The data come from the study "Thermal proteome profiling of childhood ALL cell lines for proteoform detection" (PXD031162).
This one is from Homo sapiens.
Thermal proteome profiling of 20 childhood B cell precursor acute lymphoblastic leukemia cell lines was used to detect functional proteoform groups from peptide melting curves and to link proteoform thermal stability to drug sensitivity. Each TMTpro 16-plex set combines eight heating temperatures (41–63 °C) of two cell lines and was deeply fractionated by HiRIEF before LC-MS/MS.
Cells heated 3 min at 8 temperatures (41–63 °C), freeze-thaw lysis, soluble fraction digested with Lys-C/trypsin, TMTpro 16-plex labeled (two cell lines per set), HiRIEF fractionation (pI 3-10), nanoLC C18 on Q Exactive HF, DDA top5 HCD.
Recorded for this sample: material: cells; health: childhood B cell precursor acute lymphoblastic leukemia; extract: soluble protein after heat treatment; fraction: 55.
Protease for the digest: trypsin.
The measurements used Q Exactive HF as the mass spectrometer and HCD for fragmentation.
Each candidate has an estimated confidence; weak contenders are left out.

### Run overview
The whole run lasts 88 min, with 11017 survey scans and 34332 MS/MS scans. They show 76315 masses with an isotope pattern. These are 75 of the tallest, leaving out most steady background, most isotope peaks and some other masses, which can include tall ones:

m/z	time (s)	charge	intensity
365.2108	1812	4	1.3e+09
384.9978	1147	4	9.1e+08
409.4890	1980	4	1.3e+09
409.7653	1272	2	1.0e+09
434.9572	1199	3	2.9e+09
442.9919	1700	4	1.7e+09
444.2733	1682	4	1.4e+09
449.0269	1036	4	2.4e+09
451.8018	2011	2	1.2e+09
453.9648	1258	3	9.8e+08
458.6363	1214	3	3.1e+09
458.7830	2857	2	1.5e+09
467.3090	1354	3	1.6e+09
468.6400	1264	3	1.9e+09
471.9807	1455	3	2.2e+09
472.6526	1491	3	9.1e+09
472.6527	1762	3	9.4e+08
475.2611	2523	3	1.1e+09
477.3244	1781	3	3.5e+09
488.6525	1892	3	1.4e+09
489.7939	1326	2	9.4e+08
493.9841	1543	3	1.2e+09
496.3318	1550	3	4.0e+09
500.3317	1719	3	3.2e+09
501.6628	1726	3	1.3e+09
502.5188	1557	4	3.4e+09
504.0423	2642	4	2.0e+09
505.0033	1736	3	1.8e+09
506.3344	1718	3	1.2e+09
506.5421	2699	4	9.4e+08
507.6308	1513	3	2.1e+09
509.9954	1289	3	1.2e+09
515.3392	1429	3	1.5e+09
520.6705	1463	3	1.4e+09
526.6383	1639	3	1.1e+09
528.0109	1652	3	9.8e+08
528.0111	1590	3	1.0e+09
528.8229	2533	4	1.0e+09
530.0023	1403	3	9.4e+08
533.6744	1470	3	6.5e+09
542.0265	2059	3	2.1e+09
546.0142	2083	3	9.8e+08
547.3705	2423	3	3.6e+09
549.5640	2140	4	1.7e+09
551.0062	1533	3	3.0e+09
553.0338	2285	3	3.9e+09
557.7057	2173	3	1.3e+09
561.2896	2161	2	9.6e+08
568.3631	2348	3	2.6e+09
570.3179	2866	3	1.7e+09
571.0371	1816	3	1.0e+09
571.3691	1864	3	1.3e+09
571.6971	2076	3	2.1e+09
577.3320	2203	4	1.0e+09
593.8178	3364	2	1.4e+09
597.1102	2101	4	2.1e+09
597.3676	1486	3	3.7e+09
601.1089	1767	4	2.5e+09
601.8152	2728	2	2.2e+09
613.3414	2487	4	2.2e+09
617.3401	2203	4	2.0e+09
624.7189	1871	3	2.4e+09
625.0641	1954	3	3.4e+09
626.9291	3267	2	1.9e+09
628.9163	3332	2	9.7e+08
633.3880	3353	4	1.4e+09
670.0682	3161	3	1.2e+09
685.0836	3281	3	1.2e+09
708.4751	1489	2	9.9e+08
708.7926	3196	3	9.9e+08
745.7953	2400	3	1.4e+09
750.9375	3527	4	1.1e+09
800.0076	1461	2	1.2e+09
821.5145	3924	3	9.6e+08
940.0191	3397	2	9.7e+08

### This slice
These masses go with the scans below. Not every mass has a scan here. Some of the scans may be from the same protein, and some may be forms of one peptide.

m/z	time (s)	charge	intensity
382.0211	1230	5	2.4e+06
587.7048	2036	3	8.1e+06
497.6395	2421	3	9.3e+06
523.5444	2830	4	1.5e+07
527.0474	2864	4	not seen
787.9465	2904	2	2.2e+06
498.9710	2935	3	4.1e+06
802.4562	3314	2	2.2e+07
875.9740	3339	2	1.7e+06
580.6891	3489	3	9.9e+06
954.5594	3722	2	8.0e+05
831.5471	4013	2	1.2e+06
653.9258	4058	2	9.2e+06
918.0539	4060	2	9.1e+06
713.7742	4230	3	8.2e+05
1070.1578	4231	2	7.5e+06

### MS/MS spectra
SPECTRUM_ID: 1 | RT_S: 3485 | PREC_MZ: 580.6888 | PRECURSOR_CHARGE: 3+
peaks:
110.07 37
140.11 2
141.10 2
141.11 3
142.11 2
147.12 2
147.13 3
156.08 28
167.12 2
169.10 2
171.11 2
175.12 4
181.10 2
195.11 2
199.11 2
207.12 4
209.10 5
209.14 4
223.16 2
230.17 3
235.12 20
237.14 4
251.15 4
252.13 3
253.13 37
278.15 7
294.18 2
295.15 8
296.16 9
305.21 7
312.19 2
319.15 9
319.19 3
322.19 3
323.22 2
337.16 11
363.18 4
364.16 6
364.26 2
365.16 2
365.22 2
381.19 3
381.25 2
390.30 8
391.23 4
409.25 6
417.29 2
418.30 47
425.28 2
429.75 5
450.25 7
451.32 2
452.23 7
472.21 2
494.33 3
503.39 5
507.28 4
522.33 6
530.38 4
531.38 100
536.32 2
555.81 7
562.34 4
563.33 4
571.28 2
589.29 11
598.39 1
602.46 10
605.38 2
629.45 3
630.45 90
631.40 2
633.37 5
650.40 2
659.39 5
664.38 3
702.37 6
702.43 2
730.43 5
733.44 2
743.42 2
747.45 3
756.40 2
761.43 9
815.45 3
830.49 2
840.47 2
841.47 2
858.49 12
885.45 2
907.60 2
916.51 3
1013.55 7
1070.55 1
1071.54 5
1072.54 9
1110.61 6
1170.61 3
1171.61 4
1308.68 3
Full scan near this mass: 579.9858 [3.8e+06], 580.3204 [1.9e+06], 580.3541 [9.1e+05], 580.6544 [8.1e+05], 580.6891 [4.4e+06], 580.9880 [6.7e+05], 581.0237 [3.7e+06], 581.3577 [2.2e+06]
Call: (tmtpro)-LLVPPTLLHAQPH [confident]
From: Lysine-specific demethylase RSBN1L (RSBN1L, Q6PCB5)
Ion assignments:
* 110.07 = immonium H
* 156.08 = y1
* 167.12 = internal-PP-CO
* 171.11 = internal-PT-CO
* 181.10 = internal-PT-H2O
* 195.11 = internal-PP
* 199.11 = internal-PT
* 209.10 = internal-HA
* 223.16 = internal-LH-CO
* 235.12 = y2-H2O
* 251.15 = internal-LH
* 253.13 = y2
* 278.15 = internal-PPT-H2O
* 294.18 = internal-VPP
* 295.15 = y5(2+)
* 296.16 = internal-PPT
* 305.21 = tag ion
* 312.19 = internal-PTL
* 322.19 = internal-LHA
* 337.16 = internal-HAQ
* 363.18 = y3-H2O
* 364.16 = y3-NH3
* 381.19 = y3
* 390.30 = a1
* 409.25 = internal-PPTL
* 418.30 = b1
* 425.28 = internal-PTLL
* 450.25 = y8-NH3(2+)
* 452.23 = y4
* 503.39 = a2
* 507.28 = y9(2+)
* 522.33 = internal-PPTLL
* 531.38 = b2
* 555.81 = y10(2+)
* 562.34 = internal-PTLLH
* 589.29 = y5
* 602.46 = a3
* 630.45 = b3
* 633.37 = internal-PTLLHA
* 659.39 = internal-PPTLLH
* 702.37 = y6
* 815.45 = y7
* 907.60 = b6-H2O
* 916.51 = y8
* 1013.55 = y9
* 1110.61 = y10

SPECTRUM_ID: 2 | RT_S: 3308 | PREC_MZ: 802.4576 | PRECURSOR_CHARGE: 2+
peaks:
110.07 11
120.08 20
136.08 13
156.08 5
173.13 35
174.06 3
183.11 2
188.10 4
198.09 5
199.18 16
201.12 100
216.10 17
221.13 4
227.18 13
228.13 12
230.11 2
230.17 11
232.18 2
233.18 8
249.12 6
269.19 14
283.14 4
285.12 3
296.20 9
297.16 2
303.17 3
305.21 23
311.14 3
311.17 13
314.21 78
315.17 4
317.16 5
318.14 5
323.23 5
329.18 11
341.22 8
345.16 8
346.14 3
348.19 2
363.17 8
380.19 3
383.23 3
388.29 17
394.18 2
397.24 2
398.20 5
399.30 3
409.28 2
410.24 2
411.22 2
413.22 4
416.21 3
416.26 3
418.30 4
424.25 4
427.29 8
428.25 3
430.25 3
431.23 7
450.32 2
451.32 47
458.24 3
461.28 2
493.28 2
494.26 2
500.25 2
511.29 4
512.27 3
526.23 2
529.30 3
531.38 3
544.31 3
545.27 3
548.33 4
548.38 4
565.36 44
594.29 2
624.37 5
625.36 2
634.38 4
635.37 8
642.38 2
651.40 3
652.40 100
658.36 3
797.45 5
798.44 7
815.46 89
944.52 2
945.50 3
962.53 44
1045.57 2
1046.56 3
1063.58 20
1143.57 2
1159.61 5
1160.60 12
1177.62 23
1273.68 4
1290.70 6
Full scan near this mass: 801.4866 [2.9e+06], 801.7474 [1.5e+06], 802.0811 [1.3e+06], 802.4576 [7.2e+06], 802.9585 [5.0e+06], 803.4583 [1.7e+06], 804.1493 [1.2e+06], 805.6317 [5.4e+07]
Call: SLIINTFYSNK(tmtpro) [confident]
From: Heat shock protein HSP 90-alpha (HSP90AA1, P07900) (or a close relative)
Ion assignments:
* 120.08 = immonium F
* 136.08 = immonium Y
* 173.13 = a2
* 183.11 = b2-H2O
* 188.10 = internal-NT-CO
* 198.09 = internal-NT-H2O
* 199.18 = internal-LI-CO
* 201.12 = b2
* 216.10 = internal-NT
* 221.13 = internal-TF-CO
* 227.18 = internal-LI
* 228.13 = internal-IN
* 249.12 = internal-TF
* 283.14 = internal-FY-CO
* 296.20 = b3-H2O
* 305.21 = tag ion
* 311.14 = internal-FY
* 311.17 = internal-INT-H2O
* 314.21 = b3
* 329.18 = internal-INT
* 341.22 = internal-IIN
* 345.16 = internal-NTF-H2O
* 363.17 = internal-NTF
* 399.30 = a4
* 409.28 = b4-H2O
* 427.29 = b4
* 451.32 = y1
* 526.23 = internal-NTFY
* 548.33 = y2-NH3
* 565.36 = y2
* 624.37 = b6-H2O
* 625.36 = b6-NH3
* 634.38 = y3-H2O
* 635.37 = y3-NH3
* 642.38 = b6
* 652.40 = y3
* 797.45 = y4-H2O
* 798.44 = y4-NH3
* 815.46 = y4
* 944.52 = y5-H2O
* 945.50 = y5-NH3
* 962.53 = y5
* 1045.57 = y6-H2O
* 1046.56 = y6-H2O+i
* 1063.58 = y6
* 1159.61 = y7-H2O
* 1160.60 = y7-NH3
* 1177.62 = y7
* 1273.68 = y8-NH3
* 1290.70 = y8

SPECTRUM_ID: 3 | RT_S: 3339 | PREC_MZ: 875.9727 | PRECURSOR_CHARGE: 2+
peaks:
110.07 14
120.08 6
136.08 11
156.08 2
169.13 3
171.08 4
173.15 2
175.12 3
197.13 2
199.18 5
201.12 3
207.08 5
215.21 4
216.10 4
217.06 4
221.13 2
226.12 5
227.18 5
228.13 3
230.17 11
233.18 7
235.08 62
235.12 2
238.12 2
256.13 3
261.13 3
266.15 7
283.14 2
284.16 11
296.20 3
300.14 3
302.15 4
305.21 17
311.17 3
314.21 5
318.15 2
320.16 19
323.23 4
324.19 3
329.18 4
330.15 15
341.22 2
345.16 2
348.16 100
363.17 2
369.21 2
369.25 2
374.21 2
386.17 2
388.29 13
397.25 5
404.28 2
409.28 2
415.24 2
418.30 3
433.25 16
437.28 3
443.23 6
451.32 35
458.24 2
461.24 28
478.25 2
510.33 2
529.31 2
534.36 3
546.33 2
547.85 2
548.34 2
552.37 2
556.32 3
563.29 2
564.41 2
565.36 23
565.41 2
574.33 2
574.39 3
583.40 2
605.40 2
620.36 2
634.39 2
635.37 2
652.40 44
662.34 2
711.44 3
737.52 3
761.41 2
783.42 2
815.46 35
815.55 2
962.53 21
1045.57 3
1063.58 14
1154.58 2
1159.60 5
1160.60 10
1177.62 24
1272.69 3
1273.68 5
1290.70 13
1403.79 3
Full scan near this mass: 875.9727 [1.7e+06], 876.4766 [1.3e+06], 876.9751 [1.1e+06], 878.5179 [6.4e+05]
Relative to scan 2, the neutral mass is about 147.03 Da heavier. Shared peaks include scan 2's y1, y2, y3, y4, y5, y6, y7 and y8. Shifted by that mass: that scan's b2 to 348.16 (b3 here), b3 to 461.24 (b4 here), b4 to 574.33 (b5 here).
Call: M(ox)SLIINTFYSNK(tmtpro) [confident]
From: Heat shock protein HSP 90-alpha (HSP90AA1, P07900) (or a close relative)
Ion assignments:
* 120.08 = immonium F
* 136.08 = immonium Y
* 171.08 = b2-CH4SO
* 199.18 = internal-LI-CO
* 201.12 = internal-SL
* 207.08 = a2
* 216.10 = internal-NT
* 217.06 = b2-H2O
* 227.18 = internal-LI
* 228.13 = internal-IN
* 235.08 = b2
* 284.16 = b3-CH4SO
* 296.20 = internal-SLI-H2O
* 305.21 = tag ion
* 311.17 = internal-INT-H2O
* 314.21 = internal-SLI
* 320.16 = a3
* 329.18 = internal-INT
* 330.15 = b3-H2O
* 341.22 = internal-IIN
* 345.16 = internal-NTF-H2O
* 348.16 = b3
* 363.17 = internal-NTF
* 397.25 = b4-CH4SO
* 433.25 = a4
* 443.23 = b4-H2O
* 451.32 = y1
* 461.24 = b4
* 510.33 = b5-CH4SO
* 546.33 = a5
* 548.34 = y2-NH3
* 556.32 = b5-H2O
* 565.36 = y2
* 574.33 = b5
* 634.39 = y3-H2O
* 635.37 = y3-NH3
* 652.40 = y3
* 815.46 = y4
* 962.53 = y5
* 1045.57 = y6-H2O
* 1063.58 = y6
* 1159.60 = y7-H2O
* 1160.60 = y7-NH3
* 1177.62 = y7
* 1272.69 = y8-H2O
* 1273.68 = y8-NH3
* 1290.70 = y8
* 1403.79 = y9

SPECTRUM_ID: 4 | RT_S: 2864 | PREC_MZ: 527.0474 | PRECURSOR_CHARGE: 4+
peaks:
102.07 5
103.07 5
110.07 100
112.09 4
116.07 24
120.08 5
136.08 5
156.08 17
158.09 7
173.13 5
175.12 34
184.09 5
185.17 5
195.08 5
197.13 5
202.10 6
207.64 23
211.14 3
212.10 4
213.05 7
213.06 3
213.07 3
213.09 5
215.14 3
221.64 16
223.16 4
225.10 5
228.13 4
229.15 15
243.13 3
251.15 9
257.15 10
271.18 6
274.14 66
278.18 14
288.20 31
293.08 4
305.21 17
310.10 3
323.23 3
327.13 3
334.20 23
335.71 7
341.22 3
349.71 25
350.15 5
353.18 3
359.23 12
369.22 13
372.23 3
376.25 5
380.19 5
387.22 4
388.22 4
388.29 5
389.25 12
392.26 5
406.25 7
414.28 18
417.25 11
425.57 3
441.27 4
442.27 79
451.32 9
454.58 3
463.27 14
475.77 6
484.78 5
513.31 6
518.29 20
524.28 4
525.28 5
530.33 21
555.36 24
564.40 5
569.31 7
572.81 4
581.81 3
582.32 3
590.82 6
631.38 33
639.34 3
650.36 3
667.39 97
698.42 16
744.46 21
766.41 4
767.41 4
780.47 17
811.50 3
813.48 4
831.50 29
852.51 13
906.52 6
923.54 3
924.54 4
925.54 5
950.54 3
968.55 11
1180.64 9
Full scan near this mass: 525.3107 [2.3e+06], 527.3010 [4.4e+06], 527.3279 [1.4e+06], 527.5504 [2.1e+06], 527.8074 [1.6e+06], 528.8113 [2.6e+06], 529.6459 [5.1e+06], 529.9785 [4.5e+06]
Call: (tmtpro)-HLE(me)INPDHSIIETLR [fairly confident]
From: Heat shock protein HSP 90-alpha (HSP90AA1, P07900)
Ion assignments:
* 110.07 = immonium H
* 112.09 = immonium R-NH3
* 158.09 = y1-NH3
* 175.12 = y1
* 197.13 = internal-TL-H2O
* 212.10 = internal-NP
* 213.09 = internal-PD
* 215.14 = internal-TL
* 221.64 = b1(2+)
* 225.10 = internal-HS
* 228.13 = internal-IN
* 229.15 = internal-LE(me)-CO
* 243.13 = internal-IE
* 257.15 = internal-LE(me)
* 271.18 = y2-NH3
* 278.18 = b2(2+)
* 288.20 = y2
* 305.21 = tag ion
* 327.13 = internal-NPD
* 349.71 = b3(2+)
* 350.15 = internal-PDH
* 372.23 = y3-NH3
* 389.25 = y3
* 406.25 = b4(2+)
* 414.28 = a1
* 425.57 = b8(3+)
* 442.27 = b1
* 454.58 = b9(3+)
* 463.27 = b5(2+)
* 475.77 = y8-H2O(2+)
* 484.78 = y8(2+)
* 518.29 = y4
* 555.36 = b2
* 569.31 = b7(2+)
* 581.81 = y10-H2O(2+)
* 582.32 = y10-H2O(2+)+i
* 590.82 = y10(2+)
* 631.38 = y5
* 698.42 = b3
* 744.46 = y6
* 811.50 = b4
* 813.48 = y7-H2O
* 831.50 = y7
* 925.54 = b5
* 950.54 = y8-H2O
* 968.55 = y8
* 1180.64 = y10

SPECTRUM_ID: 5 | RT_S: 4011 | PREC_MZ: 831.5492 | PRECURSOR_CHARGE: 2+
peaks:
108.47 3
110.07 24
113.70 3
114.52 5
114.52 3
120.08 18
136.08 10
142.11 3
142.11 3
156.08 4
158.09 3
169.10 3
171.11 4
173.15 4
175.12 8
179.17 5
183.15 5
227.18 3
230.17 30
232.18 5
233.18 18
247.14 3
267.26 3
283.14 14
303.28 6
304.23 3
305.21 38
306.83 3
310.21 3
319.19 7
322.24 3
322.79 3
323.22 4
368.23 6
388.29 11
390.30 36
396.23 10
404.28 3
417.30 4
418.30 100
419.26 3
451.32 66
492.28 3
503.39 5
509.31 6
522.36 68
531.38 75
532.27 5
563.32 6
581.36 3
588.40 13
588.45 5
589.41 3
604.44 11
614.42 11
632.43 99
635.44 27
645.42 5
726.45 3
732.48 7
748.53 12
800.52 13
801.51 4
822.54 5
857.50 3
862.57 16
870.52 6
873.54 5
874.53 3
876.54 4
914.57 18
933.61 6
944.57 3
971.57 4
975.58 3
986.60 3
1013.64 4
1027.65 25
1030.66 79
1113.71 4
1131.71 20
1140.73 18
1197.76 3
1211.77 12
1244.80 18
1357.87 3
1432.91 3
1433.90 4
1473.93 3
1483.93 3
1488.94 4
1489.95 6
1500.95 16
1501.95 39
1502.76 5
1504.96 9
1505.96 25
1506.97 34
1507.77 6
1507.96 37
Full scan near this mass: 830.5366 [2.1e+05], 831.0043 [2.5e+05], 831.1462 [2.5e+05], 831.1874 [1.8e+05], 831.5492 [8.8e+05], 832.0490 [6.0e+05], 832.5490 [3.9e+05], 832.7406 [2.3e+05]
Call: (tmtpro)-LLTPANLLAK(tmtpro) [confident]
From: RuvB-like 1 (RUVBL1, Q9Y265)
Ion assignments:
* 169.10 = internal-PA
* 227.18 = internal-LL
* 283.14 = internal-PAN
* 305.21 = tag ion
* 390.30 = a1
* 396.23 = internal-PANL
* 418.30 = b1
* 451.32 = y1
* 503.39 = a2
* 509.31 = internal-PANLL
* 522.36 = y2
* 531.38 = b2
* 604.44 = a3
* 614.42 = b3-H2O
* 632.43 = b3
* 635.44 = y3
* 748.53 = y4
* 800.52 = b5
* 822.54 = precursor-H2O(2+)
* 862.57 = y5
* 914.57 = b6
* 933.61 = y6
* 1013.64 = y7-NH3
* 1027.65 = b7
* 1030.66 = y7
* 1131.71 = y8
* 1140.73 = b8
* 1211.77 = b9
* 1244.80 = y9

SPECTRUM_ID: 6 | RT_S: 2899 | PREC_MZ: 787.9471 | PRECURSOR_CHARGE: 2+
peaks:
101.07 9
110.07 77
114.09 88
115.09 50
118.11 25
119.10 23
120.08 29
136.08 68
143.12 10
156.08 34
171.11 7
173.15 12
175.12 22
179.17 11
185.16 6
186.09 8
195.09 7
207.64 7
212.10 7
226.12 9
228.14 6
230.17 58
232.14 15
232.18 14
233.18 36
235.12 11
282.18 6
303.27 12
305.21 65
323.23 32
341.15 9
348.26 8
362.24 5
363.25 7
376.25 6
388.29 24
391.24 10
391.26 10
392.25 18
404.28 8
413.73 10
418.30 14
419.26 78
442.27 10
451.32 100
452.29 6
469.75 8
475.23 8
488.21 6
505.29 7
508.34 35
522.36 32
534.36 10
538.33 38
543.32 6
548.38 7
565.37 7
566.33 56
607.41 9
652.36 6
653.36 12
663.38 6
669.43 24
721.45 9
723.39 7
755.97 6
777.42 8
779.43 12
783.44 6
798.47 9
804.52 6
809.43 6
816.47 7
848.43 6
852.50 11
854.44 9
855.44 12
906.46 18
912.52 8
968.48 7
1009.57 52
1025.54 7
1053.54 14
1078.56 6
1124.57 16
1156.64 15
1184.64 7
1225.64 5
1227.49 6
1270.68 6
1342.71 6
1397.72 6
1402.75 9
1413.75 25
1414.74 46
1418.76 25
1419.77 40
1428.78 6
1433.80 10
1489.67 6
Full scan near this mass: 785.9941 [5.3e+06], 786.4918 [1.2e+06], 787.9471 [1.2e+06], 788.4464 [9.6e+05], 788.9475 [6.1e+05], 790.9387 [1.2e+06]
Call: (tmtpro)-NFPNEFAK(tmtpro) [confident]
From: Density-regulated protein (DENR, O43583)
Ion assignments:
* 120.08 = immonium F
* 305.21 = tag ion
* 341.15 = internal-PNE
* 391.26 = a1
* 419.26 = b1
* 451.32 = y1
* 488.21 = internal-FPNE
* 505.29 = y6(2+)
* 522.36 = y2
* 538.33 = a2
* 566.33 = b2
* 663.38 = b3
* 669.43 = y3
* 777.42 = b4
* 779.43 = precursor-NH3(2+)
* 798.47 = y4
* 906.46 = b5
* 912.52 = y5
* 1009.57 = y6
* 1025.54 = a6
* 1053.54 = b6
* 1124.57 = b7
* 1156.64 = y7

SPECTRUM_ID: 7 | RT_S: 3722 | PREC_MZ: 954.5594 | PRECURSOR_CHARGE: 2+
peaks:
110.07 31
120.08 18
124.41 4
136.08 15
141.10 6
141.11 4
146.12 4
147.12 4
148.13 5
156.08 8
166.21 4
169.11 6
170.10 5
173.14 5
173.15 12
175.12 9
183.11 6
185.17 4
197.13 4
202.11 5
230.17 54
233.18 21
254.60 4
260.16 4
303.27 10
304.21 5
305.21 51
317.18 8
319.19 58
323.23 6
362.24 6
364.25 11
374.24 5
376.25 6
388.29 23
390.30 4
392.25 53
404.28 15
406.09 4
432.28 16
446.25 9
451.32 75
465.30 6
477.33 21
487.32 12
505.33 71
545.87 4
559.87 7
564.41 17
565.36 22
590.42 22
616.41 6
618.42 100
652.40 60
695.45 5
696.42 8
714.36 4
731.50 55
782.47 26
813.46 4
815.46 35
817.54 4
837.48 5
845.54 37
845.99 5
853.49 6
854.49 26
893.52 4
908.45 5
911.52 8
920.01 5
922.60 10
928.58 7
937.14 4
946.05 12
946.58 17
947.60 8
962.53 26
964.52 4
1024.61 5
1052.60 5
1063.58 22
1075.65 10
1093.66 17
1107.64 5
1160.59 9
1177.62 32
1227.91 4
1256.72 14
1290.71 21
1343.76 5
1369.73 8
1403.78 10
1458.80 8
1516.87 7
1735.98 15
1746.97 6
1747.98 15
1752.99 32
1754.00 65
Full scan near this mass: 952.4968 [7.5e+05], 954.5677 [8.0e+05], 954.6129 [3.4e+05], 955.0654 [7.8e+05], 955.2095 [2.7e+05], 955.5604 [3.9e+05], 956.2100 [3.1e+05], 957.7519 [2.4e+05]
Compared with scan 2, this peptide measures about 304.20 Da heavier. Recurring here: scan 2's y1, y2, y3, y4, y5, y6, y7 and y8. Moved by the same mass: that scan's b2 to 505.33, b3 to 618.42, b4 to 731.50.
Call: (tmtpro)-SLIINTFYSNK(tmtpro) [confident]
From: Heat shock protein HSP 90-alpha (HSP90AA1, P07900) (or a close relative)
Ion assignments:
* 120.08 = immonium F
* 136.08 = immonium Y
* 305.21 = tag ion
* 364.25 = a1
* 392.25 = b1
* 451.32 = y1
* 477.33 = a2
* 487.32 = b2-H2O
* 505.33 = b2
* 565.36 = y2
* 590.42 = a3
* 618.42 = b3
* 652.40 = y3
* 731.50 = b4
* 815.46 = y4
* 817.54 = a5
* 845.54 = b5
* 928.58 = b6-H2O
* 946.05 = precursor-NH3(2+)
* 962.53 = y5
* 1063.58 = y6
* 1075.65 = b7-H2O
* 1093.66 = b7
* 1160.59 = y7-NH3
* 1177.62 = y7
* 1256.72 = b8
* 1290.71 = y8
* 1343.76 = b9
* 1403.78 = y9
* 1516.87 = y10

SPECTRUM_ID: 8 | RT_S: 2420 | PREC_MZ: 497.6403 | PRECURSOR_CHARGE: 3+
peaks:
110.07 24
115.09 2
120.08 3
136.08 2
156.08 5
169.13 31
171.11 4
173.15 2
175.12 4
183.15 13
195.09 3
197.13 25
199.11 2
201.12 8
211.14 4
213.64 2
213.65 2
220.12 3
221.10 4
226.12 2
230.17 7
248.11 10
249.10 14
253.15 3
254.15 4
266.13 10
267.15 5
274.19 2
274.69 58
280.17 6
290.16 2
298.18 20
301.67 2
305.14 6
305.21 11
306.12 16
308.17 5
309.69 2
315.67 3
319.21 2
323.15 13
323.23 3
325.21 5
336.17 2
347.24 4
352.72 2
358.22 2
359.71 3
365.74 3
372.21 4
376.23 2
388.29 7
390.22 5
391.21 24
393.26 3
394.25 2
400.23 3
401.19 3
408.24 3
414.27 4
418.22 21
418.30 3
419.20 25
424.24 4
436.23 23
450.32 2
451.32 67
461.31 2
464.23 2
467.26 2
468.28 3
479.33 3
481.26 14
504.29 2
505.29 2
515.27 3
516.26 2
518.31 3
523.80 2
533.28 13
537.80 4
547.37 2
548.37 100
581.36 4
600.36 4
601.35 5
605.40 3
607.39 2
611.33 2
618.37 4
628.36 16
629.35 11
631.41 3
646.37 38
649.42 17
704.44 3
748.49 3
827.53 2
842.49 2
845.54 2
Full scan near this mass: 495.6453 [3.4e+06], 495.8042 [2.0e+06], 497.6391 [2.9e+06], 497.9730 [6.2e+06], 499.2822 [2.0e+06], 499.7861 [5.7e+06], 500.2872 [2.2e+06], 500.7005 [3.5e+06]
Call: QHGIPIPVTPK(tmtpro) [confident]
From: Argininosuccinate synthase (ASS1, P00966)
Ion assignments:
* 110.07 = immonium H
* 169.13 = internal-PV-CO
* 171.11 = internal-GI
* 183.15 = internal-IP-CO
* 195.09 = internal-HG
* 197.13 = internal-PV
* 199.11 = internal-TP
* 201.12 = internal-VT
* 211.14 = internal-IP
* 248.11 = b2-H2O
* 249.10 = b2-NH3
* 266.13 = b2
* 267.15 = b5(2+)
* 274.69 = y2(2+)
* 280.17 = internal-PVT-H2O
* 298.18 = internal-PVT
* 305.14 = b3-H2O
* 305.21 = tag ion
* 306.12 = b3-NH3
* 308.17 = internal-HGI
* 323.15 = b3
* 325.21 = y3(2+)
* 365.74 = y4-H2O(2+)
* 372.21 = b7(2+)
* 408.24 = a4
* 414.27 = y5-H2O(2+)
* 418.22 = b4-H2O
* 419.20 = b4-NH3
* 436.23 = b4
* 451.32 = y1
* 505.29 = a5
* 515.27 = b5-H2O
* 533.28 = b5
* 548.37 = y2
* 618.37 = a6
* 628.36 = b6-H2O
* 629.35 = b6-NH3
* 631.41 = y3-H2O
* 646.37 = b6
* 649.42 = y3
* 748.49 = y4
* 827.53 = y5-H2O
* 842.49 = b8
* 845.54 = y5

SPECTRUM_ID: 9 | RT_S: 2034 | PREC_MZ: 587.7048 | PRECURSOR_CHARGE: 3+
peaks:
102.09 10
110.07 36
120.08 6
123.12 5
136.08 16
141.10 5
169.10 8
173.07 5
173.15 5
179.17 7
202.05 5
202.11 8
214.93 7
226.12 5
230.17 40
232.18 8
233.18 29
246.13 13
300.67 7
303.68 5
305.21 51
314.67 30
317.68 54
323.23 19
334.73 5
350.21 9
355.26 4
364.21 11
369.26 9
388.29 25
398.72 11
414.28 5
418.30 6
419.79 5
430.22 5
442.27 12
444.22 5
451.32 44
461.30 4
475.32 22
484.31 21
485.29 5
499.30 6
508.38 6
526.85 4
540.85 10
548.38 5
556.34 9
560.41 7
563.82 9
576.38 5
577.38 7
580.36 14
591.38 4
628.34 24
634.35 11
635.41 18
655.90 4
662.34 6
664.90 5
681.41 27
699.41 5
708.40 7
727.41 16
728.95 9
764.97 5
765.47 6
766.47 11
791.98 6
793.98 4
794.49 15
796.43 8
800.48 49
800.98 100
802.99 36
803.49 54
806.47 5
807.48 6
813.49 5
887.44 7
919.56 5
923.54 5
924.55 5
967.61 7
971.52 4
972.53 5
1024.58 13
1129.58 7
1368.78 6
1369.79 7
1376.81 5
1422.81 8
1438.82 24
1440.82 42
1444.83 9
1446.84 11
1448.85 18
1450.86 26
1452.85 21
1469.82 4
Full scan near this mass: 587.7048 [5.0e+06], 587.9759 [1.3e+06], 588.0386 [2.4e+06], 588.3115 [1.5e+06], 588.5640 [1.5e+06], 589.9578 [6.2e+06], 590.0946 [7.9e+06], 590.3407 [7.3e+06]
Call: none found

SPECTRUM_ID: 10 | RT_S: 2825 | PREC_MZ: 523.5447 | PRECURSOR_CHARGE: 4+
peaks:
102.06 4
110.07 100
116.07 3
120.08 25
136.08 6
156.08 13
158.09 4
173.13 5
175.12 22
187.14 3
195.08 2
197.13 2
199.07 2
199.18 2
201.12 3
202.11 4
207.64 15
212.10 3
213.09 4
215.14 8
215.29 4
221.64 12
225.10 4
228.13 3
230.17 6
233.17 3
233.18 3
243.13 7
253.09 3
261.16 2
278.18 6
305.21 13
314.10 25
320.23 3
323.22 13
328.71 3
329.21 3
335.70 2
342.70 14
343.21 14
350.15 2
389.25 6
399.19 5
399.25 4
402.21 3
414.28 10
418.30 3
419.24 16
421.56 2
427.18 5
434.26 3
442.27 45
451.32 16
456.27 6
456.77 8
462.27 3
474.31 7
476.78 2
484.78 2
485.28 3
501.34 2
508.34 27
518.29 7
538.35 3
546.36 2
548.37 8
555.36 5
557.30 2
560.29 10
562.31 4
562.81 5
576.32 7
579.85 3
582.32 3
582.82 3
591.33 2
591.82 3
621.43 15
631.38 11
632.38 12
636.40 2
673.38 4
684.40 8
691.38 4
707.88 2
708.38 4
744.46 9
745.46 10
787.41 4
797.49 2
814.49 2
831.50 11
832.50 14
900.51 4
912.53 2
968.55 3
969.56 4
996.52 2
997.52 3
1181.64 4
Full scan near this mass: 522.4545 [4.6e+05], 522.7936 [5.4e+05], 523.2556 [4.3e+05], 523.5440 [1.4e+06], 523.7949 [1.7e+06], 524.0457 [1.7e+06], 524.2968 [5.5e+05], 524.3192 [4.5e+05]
Relative to scan 4, the neutral mass is about 14.01 Da lighter. Recurring here: that scan's y1, y3, y4, y5, y6, y7, y8 and y8(2+). Shifted by that mass, divided by the ion's charge: that scan's b3 to 684.40, b3(2+) to 342.70, b4 to 797.49, b4(2+) to 399.25, b5(2+) to 456.27.
Call: (tmtpro)-HLEINPDHSIIETLR [confident]
From: Heat shock protein HSP 90-alpha (HSP90AA1, P07900)
Ion assignments:
* 102.06 = immonium E
* 110.07 = immonium H
* 158.09 = y1-NH3
* 175.12 = y1
* 221.64 = b1(2+)
* 278.18 = b2(2+)
* 305.21 = tag ion
* 342.70 = b3(2+)
* 350.15 = internal-PDH
* 389.25 = y3
* 399.25 = b4(2+)
* 414.28 = a1
* 442.27 = b1
* 456.27 = b5(2+)
* 484.78 = y8(2+)
* 485.28 = y8(2+)+i
* 518.29 = y4
* 555.36 = b2
* 562.31 = b7(2+)
* 631.38 = y5
* 684.40 = b3
* 744.46 = y6
* 797.49 = b4
* 831.50 = y7
* 968.55 = y8
* 969.56 = y8+i

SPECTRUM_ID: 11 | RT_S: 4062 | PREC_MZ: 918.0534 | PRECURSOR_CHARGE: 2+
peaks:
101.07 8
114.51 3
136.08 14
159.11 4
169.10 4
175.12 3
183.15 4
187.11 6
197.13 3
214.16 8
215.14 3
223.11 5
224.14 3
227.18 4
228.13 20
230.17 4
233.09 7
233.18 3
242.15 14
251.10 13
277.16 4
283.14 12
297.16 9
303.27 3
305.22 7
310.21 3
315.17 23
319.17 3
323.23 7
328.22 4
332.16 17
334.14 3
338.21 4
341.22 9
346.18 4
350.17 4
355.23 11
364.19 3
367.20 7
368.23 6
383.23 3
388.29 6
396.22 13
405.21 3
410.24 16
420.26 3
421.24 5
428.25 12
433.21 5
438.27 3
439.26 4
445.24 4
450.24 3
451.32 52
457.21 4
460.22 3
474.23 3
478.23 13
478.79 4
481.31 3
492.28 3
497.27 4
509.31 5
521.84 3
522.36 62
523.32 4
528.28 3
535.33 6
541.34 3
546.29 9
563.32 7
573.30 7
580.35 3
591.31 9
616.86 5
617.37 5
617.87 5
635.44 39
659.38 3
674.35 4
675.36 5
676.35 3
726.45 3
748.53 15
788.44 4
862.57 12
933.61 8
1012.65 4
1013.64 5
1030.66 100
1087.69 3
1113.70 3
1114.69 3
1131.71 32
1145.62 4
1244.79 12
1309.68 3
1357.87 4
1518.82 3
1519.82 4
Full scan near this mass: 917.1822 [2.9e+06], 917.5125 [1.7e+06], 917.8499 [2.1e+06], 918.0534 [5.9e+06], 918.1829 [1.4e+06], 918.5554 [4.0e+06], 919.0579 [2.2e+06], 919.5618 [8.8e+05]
Relative to scan 5, this peptide measures about 173.01 Da heavier. Recurring here: scan 5's y2, y3, y4, y5, y6, y7, y8 and y9. Moved by the same mass: that scan's b1 to 591.31 (b5 here).
Call: YSVQLLTPANLLAK(tmtpro) [confident]
From: RuvB-like 1 (RUVBL1, Q9Y265)
Ion assignments:
* 101.07 = immonium Q
* 136.08 = immonium Y
* 159.11 = internal-SV-CO
* 169.10 = internal-PA
* 187.11 = internal-SV
* 197.13 = internal-LT-H2O
* 214.16 = internal-QL-CO
* 215.14 = internal-LT
* 223.11 = a2
* 227.18 = internal-LL
* 228.13 = internal-VQ
* 233.09 = b2-H2O
* 242.15 = internal-QL
* 251.10 = b2
* 283.14 = internal-PAN
* 297.16 = internal-SVQ-H2O
* 305.22 = tag ion
* 310.21 = internal-LLT-H2O
* 315.17 = internal-SVQ
* 328.22 = internal-LLT
* 332.16 = b3-H2O
* 341.22 = internal-VQL
* 350.17 = b3
* 355.23 = internal-QLL
* 383.23 = internal-LTPA
* 396.22 = internal-PANL
* 428.25 = internal-SVQL
* 450.24 = a4
* 451.32 = y1
* 460.22 = b4-H2O
* 478.23 = b4
* 509.31 = internal-PANLL
* 522.36 = y2
* 563.32 = a5
* 573.30 = b5-H2O
* 580.35 = internal-PANLLA
* 591.31 = b5
* 635.44 = y3
* 748.53 = y4
* 862.57 = y5
* 933.61 = y6
* 1013.64 = y7-NH3
* 1030.66 = y7
* 1113.70 = y8-H2O
* 1114.69 = y8-NH3
* 1131.71 = y8
* 1244.79 = y9
* 1357.87 = y10

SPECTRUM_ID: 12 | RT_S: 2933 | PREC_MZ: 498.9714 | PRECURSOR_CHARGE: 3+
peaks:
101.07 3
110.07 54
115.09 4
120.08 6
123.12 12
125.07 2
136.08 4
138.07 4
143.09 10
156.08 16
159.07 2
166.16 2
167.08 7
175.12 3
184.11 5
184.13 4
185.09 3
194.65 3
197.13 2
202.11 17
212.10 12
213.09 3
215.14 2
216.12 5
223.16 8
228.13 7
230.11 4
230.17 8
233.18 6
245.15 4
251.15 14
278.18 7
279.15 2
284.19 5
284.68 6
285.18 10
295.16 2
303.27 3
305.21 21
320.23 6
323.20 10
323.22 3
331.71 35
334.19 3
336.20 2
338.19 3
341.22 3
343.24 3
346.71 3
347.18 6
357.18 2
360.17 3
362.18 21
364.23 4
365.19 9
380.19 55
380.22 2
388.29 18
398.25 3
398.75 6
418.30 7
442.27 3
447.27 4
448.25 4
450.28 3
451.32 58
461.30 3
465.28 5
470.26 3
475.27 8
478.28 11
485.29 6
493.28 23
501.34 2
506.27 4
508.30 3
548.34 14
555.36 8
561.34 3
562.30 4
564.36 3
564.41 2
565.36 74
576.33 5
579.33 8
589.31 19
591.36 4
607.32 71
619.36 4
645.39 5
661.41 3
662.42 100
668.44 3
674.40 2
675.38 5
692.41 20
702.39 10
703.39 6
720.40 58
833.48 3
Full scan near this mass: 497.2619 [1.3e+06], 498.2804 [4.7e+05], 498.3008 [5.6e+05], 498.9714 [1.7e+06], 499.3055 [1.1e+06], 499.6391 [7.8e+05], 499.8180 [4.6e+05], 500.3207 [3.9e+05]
Call: ELHINLIPNK(tmtpro) [confident]
From: Heat shock protein HSP 90-alpha (HSP90AA1, P07900) (or a close relative)
Ion assignments:
* 110.07 = immonium H
* 184.11 = internal-PN-CO
* 212.10 = internal-PN
* 215.14 = a2
* 223.16 = internal-LH-CO
* 228.13 = internal-IN
* 251.15 = internal-LH
* 295.16 = b5-H2O(2+)
* 305.21 = tag ion
* 323.20 = y3-NH3(2+)
* 331.71 = y3(2+)
* 341.22 = internal-INL
* 362.18 = b3-H2O
* 364.23 = internal-LHI
* 365.19 = internal-HIN
* 380.19 = b3
* 451.32 = y1
* 465.28 = a4
* 475.27 = b4-H2O
* 478.28 = internal-LHIN
* 493.28 = b4
* 548.34 = y2-NH3
* 565.36 = y2
* 579.33 = a5
* 589.31 = b5-H2O
* 607.32 = b5
* 645.39 = y3-NH3
* 662.42 = y3
* 692.41 = a6
* 702.39 = b6-H2O
* 720.40 = b6
* 833.48 = b7

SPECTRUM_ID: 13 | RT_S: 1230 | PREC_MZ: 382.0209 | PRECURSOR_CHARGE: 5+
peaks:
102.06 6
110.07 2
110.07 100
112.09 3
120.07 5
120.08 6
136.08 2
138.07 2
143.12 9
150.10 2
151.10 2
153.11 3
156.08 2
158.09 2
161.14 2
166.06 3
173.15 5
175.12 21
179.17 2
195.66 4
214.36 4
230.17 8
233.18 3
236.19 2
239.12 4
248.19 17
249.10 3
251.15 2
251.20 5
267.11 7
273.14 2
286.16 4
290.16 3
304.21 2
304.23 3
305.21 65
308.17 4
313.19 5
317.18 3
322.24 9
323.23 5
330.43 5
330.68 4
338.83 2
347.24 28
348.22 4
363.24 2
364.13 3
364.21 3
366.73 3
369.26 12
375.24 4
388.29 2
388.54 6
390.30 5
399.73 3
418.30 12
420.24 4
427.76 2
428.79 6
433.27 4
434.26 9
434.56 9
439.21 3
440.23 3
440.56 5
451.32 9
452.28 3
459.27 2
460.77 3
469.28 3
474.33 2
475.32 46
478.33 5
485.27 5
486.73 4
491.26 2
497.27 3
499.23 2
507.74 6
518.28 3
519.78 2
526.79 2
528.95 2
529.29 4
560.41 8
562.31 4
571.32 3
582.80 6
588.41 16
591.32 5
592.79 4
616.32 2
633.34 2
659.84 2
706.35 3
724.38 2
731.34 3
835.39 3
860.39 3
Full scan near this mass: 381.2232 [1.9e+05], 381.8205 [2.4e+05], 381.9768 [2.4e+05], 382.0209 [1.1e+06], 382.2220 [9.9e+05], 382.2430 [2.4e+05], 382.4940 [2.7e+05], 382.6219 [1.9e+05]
Call: (tmtpro)-LGIHEDSQN(deam)RK(tmtpro) [tentative]; or (tmtpro)-LGIHEDSQ(deam)NRK(tmtpro) [doubtful]
The doubt is over which residue is modified.
From: Heat shock protein HSP 90-alpha (HSP90AA1, P07900)
Ion assignments for the first candidate:
* 102.06 = immonium E
* 110.07 = immonium H
* 112.09 = immonium R-NH3
* 304.21 = y2(2+)
* 305.21 = tag ion
* 308.17 = internal-GIH
* 313.19 = y5(3+)
* 363.24 = b4(2+)
* 390.30 = a1
* 418.30 = b1
* 427.76 = b5(2+)
* 440.23 = y8(3+)
* 440.56 = y8(3+)+i
* 451.32 = y1
* 460.77 = y5-NH3(2+)
* 469.28 = y5(2+)
* 475.32 = b2
* 485.27 = b6(2+)
* 518.28 = y6-NH3(2+)
* 519.78 = b7-H2O(2+)
* 526.79 = y6(2+)
* 560.41 = a3
* 582.80 = y7-NH3(2+)
* 588.41 = b3
* 591.32 = y7(2+)
* 659.84 = y8(2+)

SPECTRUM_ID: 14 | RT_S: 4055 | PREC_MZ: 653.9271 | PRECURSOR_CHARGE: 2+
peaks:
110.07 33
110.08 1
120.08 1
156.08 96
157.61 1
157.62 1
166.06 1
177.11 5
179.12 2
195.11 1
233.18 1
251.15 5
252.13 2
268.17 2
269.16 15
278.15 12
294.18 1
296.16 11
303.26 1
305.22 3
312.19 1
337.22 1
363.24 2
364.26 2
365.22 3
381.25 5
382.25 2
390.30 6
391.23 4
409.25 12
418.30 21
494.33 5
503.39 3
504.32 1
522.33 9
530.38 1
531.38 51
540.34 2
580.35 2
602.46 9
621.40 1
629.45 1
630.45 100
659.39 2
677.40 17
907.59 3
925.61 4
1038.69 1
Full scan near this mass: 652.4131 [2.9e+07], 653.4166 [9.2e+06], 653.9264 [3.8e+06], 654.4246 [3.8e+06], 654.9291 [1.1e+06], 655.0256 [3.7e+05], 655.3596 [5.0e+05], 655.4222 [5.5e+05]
Relative to scan 1, this peptide measures about 433.20 Da lighter. The peaks in common include scan 1's b1, b2, b3 and y1. Shifted by that mass: that scan's y6 to 269.16 (y2 here), y7 to 382.25 (y3 here), y9 to 580.35 (y5 here), y10 to 677.40 (y6 here).
Call: (tmtpro)-LLVPPTLLH [confident]
From: Lysine-specific demethylase RSBN1L (RSBN1L, Q6PCB5)
Ion assignments:
* 110.07 = immonium H
* 156.08 = y1
* 195.11 = internal-PP
* 251.15 = y2-H2O
* 269.16 = y2
* 278.15 = internal-PPT-H2O
* 294.18 = internal-VPP
* 296.16 = internal-PPT
* 305.22 = tag ion
* 312.19 = internal-PTL
* 382.25 = y3
* 390.30 = a1
* 409.25 = internal-PPTL
* 418.30 = b1
* 503.39 = a2
* 522.33 = internal-PPTLL
* 531.38 = b2
* 580.35 = y5
* 602.46 = a3
* 630.45 = b3
* 659.39 = y6-H2O
* 677.40 = y6
* 907.59 = b6-H2O
* 925.61 = b6
* 1038.69 = b7

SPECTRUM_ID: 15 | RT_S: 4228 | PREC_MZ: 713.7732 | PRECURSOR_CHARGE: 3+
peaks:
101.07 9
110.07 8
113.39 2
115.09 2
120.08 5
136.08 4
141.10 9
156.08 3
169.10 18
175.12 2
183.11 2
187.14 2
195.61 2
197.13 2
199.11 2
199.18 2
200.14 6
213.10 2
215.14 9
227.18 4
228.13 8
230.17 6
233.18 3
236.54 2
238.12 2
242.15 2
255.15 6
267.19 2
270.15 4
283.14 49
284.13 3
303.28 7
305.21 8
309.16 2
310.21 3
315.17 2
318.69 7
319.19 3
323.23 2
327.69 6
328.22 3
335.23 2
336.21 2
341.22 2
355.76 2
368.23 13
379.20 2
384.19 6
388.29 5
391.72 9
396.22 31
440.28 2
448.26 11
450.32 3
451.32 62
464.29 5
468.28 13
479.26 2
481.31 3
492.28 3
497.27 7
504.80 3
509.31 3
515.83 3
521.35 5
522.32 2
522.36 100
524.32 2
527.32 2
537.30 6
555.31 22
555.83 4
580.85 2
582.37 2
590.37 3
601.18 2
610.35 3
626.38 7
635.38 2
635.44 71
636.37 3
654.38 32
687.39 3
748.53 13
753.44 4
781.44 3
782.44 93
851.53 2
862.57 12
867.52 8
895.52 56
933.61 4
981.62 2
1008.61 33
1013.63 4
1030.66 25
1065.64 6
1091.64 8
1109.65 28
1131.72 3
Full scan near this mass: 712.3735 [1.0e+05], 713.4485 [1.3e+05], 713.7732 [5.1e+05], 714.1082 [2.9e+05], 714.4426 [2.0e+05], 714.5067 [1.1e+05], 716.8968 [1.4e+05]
Relative to scan 11, this peptide measures about 304.21 Da heavier. Recurring here: that scan's y1, y2, y3, y4, y5, y6, y7 and y8. Moved by the same mass: scan 11's b2 to 555.31, b3 to 654.38, b4 to 782.44, b5 to 895.52.
Call: (tmtpro)-YSVQLLTPANLLAK(tmtpro) [confident]
From: RuvB-like 1 (RUVBL1, Q9Y265)
Ion assignments:
* 101.07 = immonium Q
* 136.08 = immonium Y
* 141.10 = internal-PA-CO
* 169.10 = internal-PA
* 187.14 = internal-LT-CO
* 197.13 = internal-LT-H2O
* 199.11 = internal-TP
* 199.18 = internal-LL-CO
* 200.14 = internal-VQ-CO
* 215.14 = internal-LT
* 227.18 = internal-LL
* 228.13 = internal-VQ
* 242.15 = internal-QL
* 270.15 = internal-TPA
* 283.14 = internal-PAN
* 305.21 = tag ion
* 310.21 = internal-LLT-H2O
* 315.17 = internal-SVQ
* 328.22 = internal-LLT
* 341.22 = internal-VQL
* 384.19 = internal-TPAN
* 396.22 = internal-PANL
* 440.28 = a1
* 451.32 = y1
* 468.28 = b1
* 509.31 = internal-PANLL
* 515.83 = y7(2+)
* 522.36 = y2
* 527.32 = a2
* 537.30 = b2-H2O
* 555.31 = b2
* 626.38 = a3
* 635.44 = y3
* 636.37 = b3-H2O
* 654.38 = b3
* 748.53 = y4
* 782.44 = b4
* 862.57 = y5
* 867.52 = a5
* 895.52 = b5
* 933.61 = y6
* 1008.61 = b6
* 1013.63 = y7-NH3
* 1030.66 = y7
* 1091.64 = b7-H2O
* 1109.65 = b7
* 1131.72 = y8

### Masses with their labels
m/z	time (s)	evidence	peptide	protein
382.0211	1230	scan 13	(tmtpro)-LGIHEDSQN(deam)RK(tmtpro) (site uncertain)	HSP90AA1
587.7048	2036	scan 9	no label	-
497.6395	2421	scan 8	QHGIPIPVTPK(tmtpro)	ASS1
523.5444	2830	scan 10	(tmtpro)-HLEINPDHSIIETLR	HSP90AA1
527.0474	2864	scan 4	(tmtpro)-HLE(me)INPDHSIIETLR	HSP90AA1
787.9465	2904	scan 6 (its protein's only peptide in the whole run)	(tmtpro)-NFPNEFAK(tmtpro)	DENR (rests on one peptide)
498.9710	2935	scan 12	ELHINLIPNK(tmtpro)	HSP90AA1 (or a close relative)
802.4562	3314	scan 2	SLIINTFYSNK(tmtpro)	HSP90AA1 (or a close relative)
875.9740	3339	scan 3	M(ox)SLIINTFYSNK(tmtpro)	HSP90AA1 (or a close relative)
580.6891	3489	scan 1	(tmtpro)-LLVPPTLLHAQPH	RSBN1L
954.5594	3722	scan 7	(tmtpro)-SLIINTFYSNK(tmtpro)	HSP90AA1 (or a close relative)
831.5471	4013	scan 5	(tmtpro)-LLTPANLLAK(tmtpro)	RUVBL1
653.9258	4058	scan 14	(tmtpro)-LLVPPTLLH	RSBN1L
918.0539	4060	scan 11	YSVQLLTPANLLAK(tmtpro)	RUVBL1
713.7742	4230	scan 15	(tmtpro)-YSVQLLTPANLLAK(tmtpro)	RUVBL1
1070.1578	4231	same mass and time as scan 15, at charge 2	(tmtpro)-YSVQLLTPANLLAK(tmtpro)	RUVBL1

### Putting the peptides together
- Scans 1 and 14: 2 peptides of Lysine-specific demethylase RSBN1L (RSBN1L, Q6PCB5). These scans cover residues 128-140 of its 846 residues.
- Scans 2, 3, 4, 7, 10, 12 and 13: 5 peptides of Heat shock protein HSP 90-alpha (HSP90AA1, P07900). These scans cover residues 30-41, 75-84, 447-457 and 633-647 of its 732 residues. 3 of the peptides could also come from a close relative.
- Scans 5, 11 and 15: 2 peptides of RuvB-like 1 (RUVBL1, Q9Y265). These scans cover residues 405-418 of its 456 residues.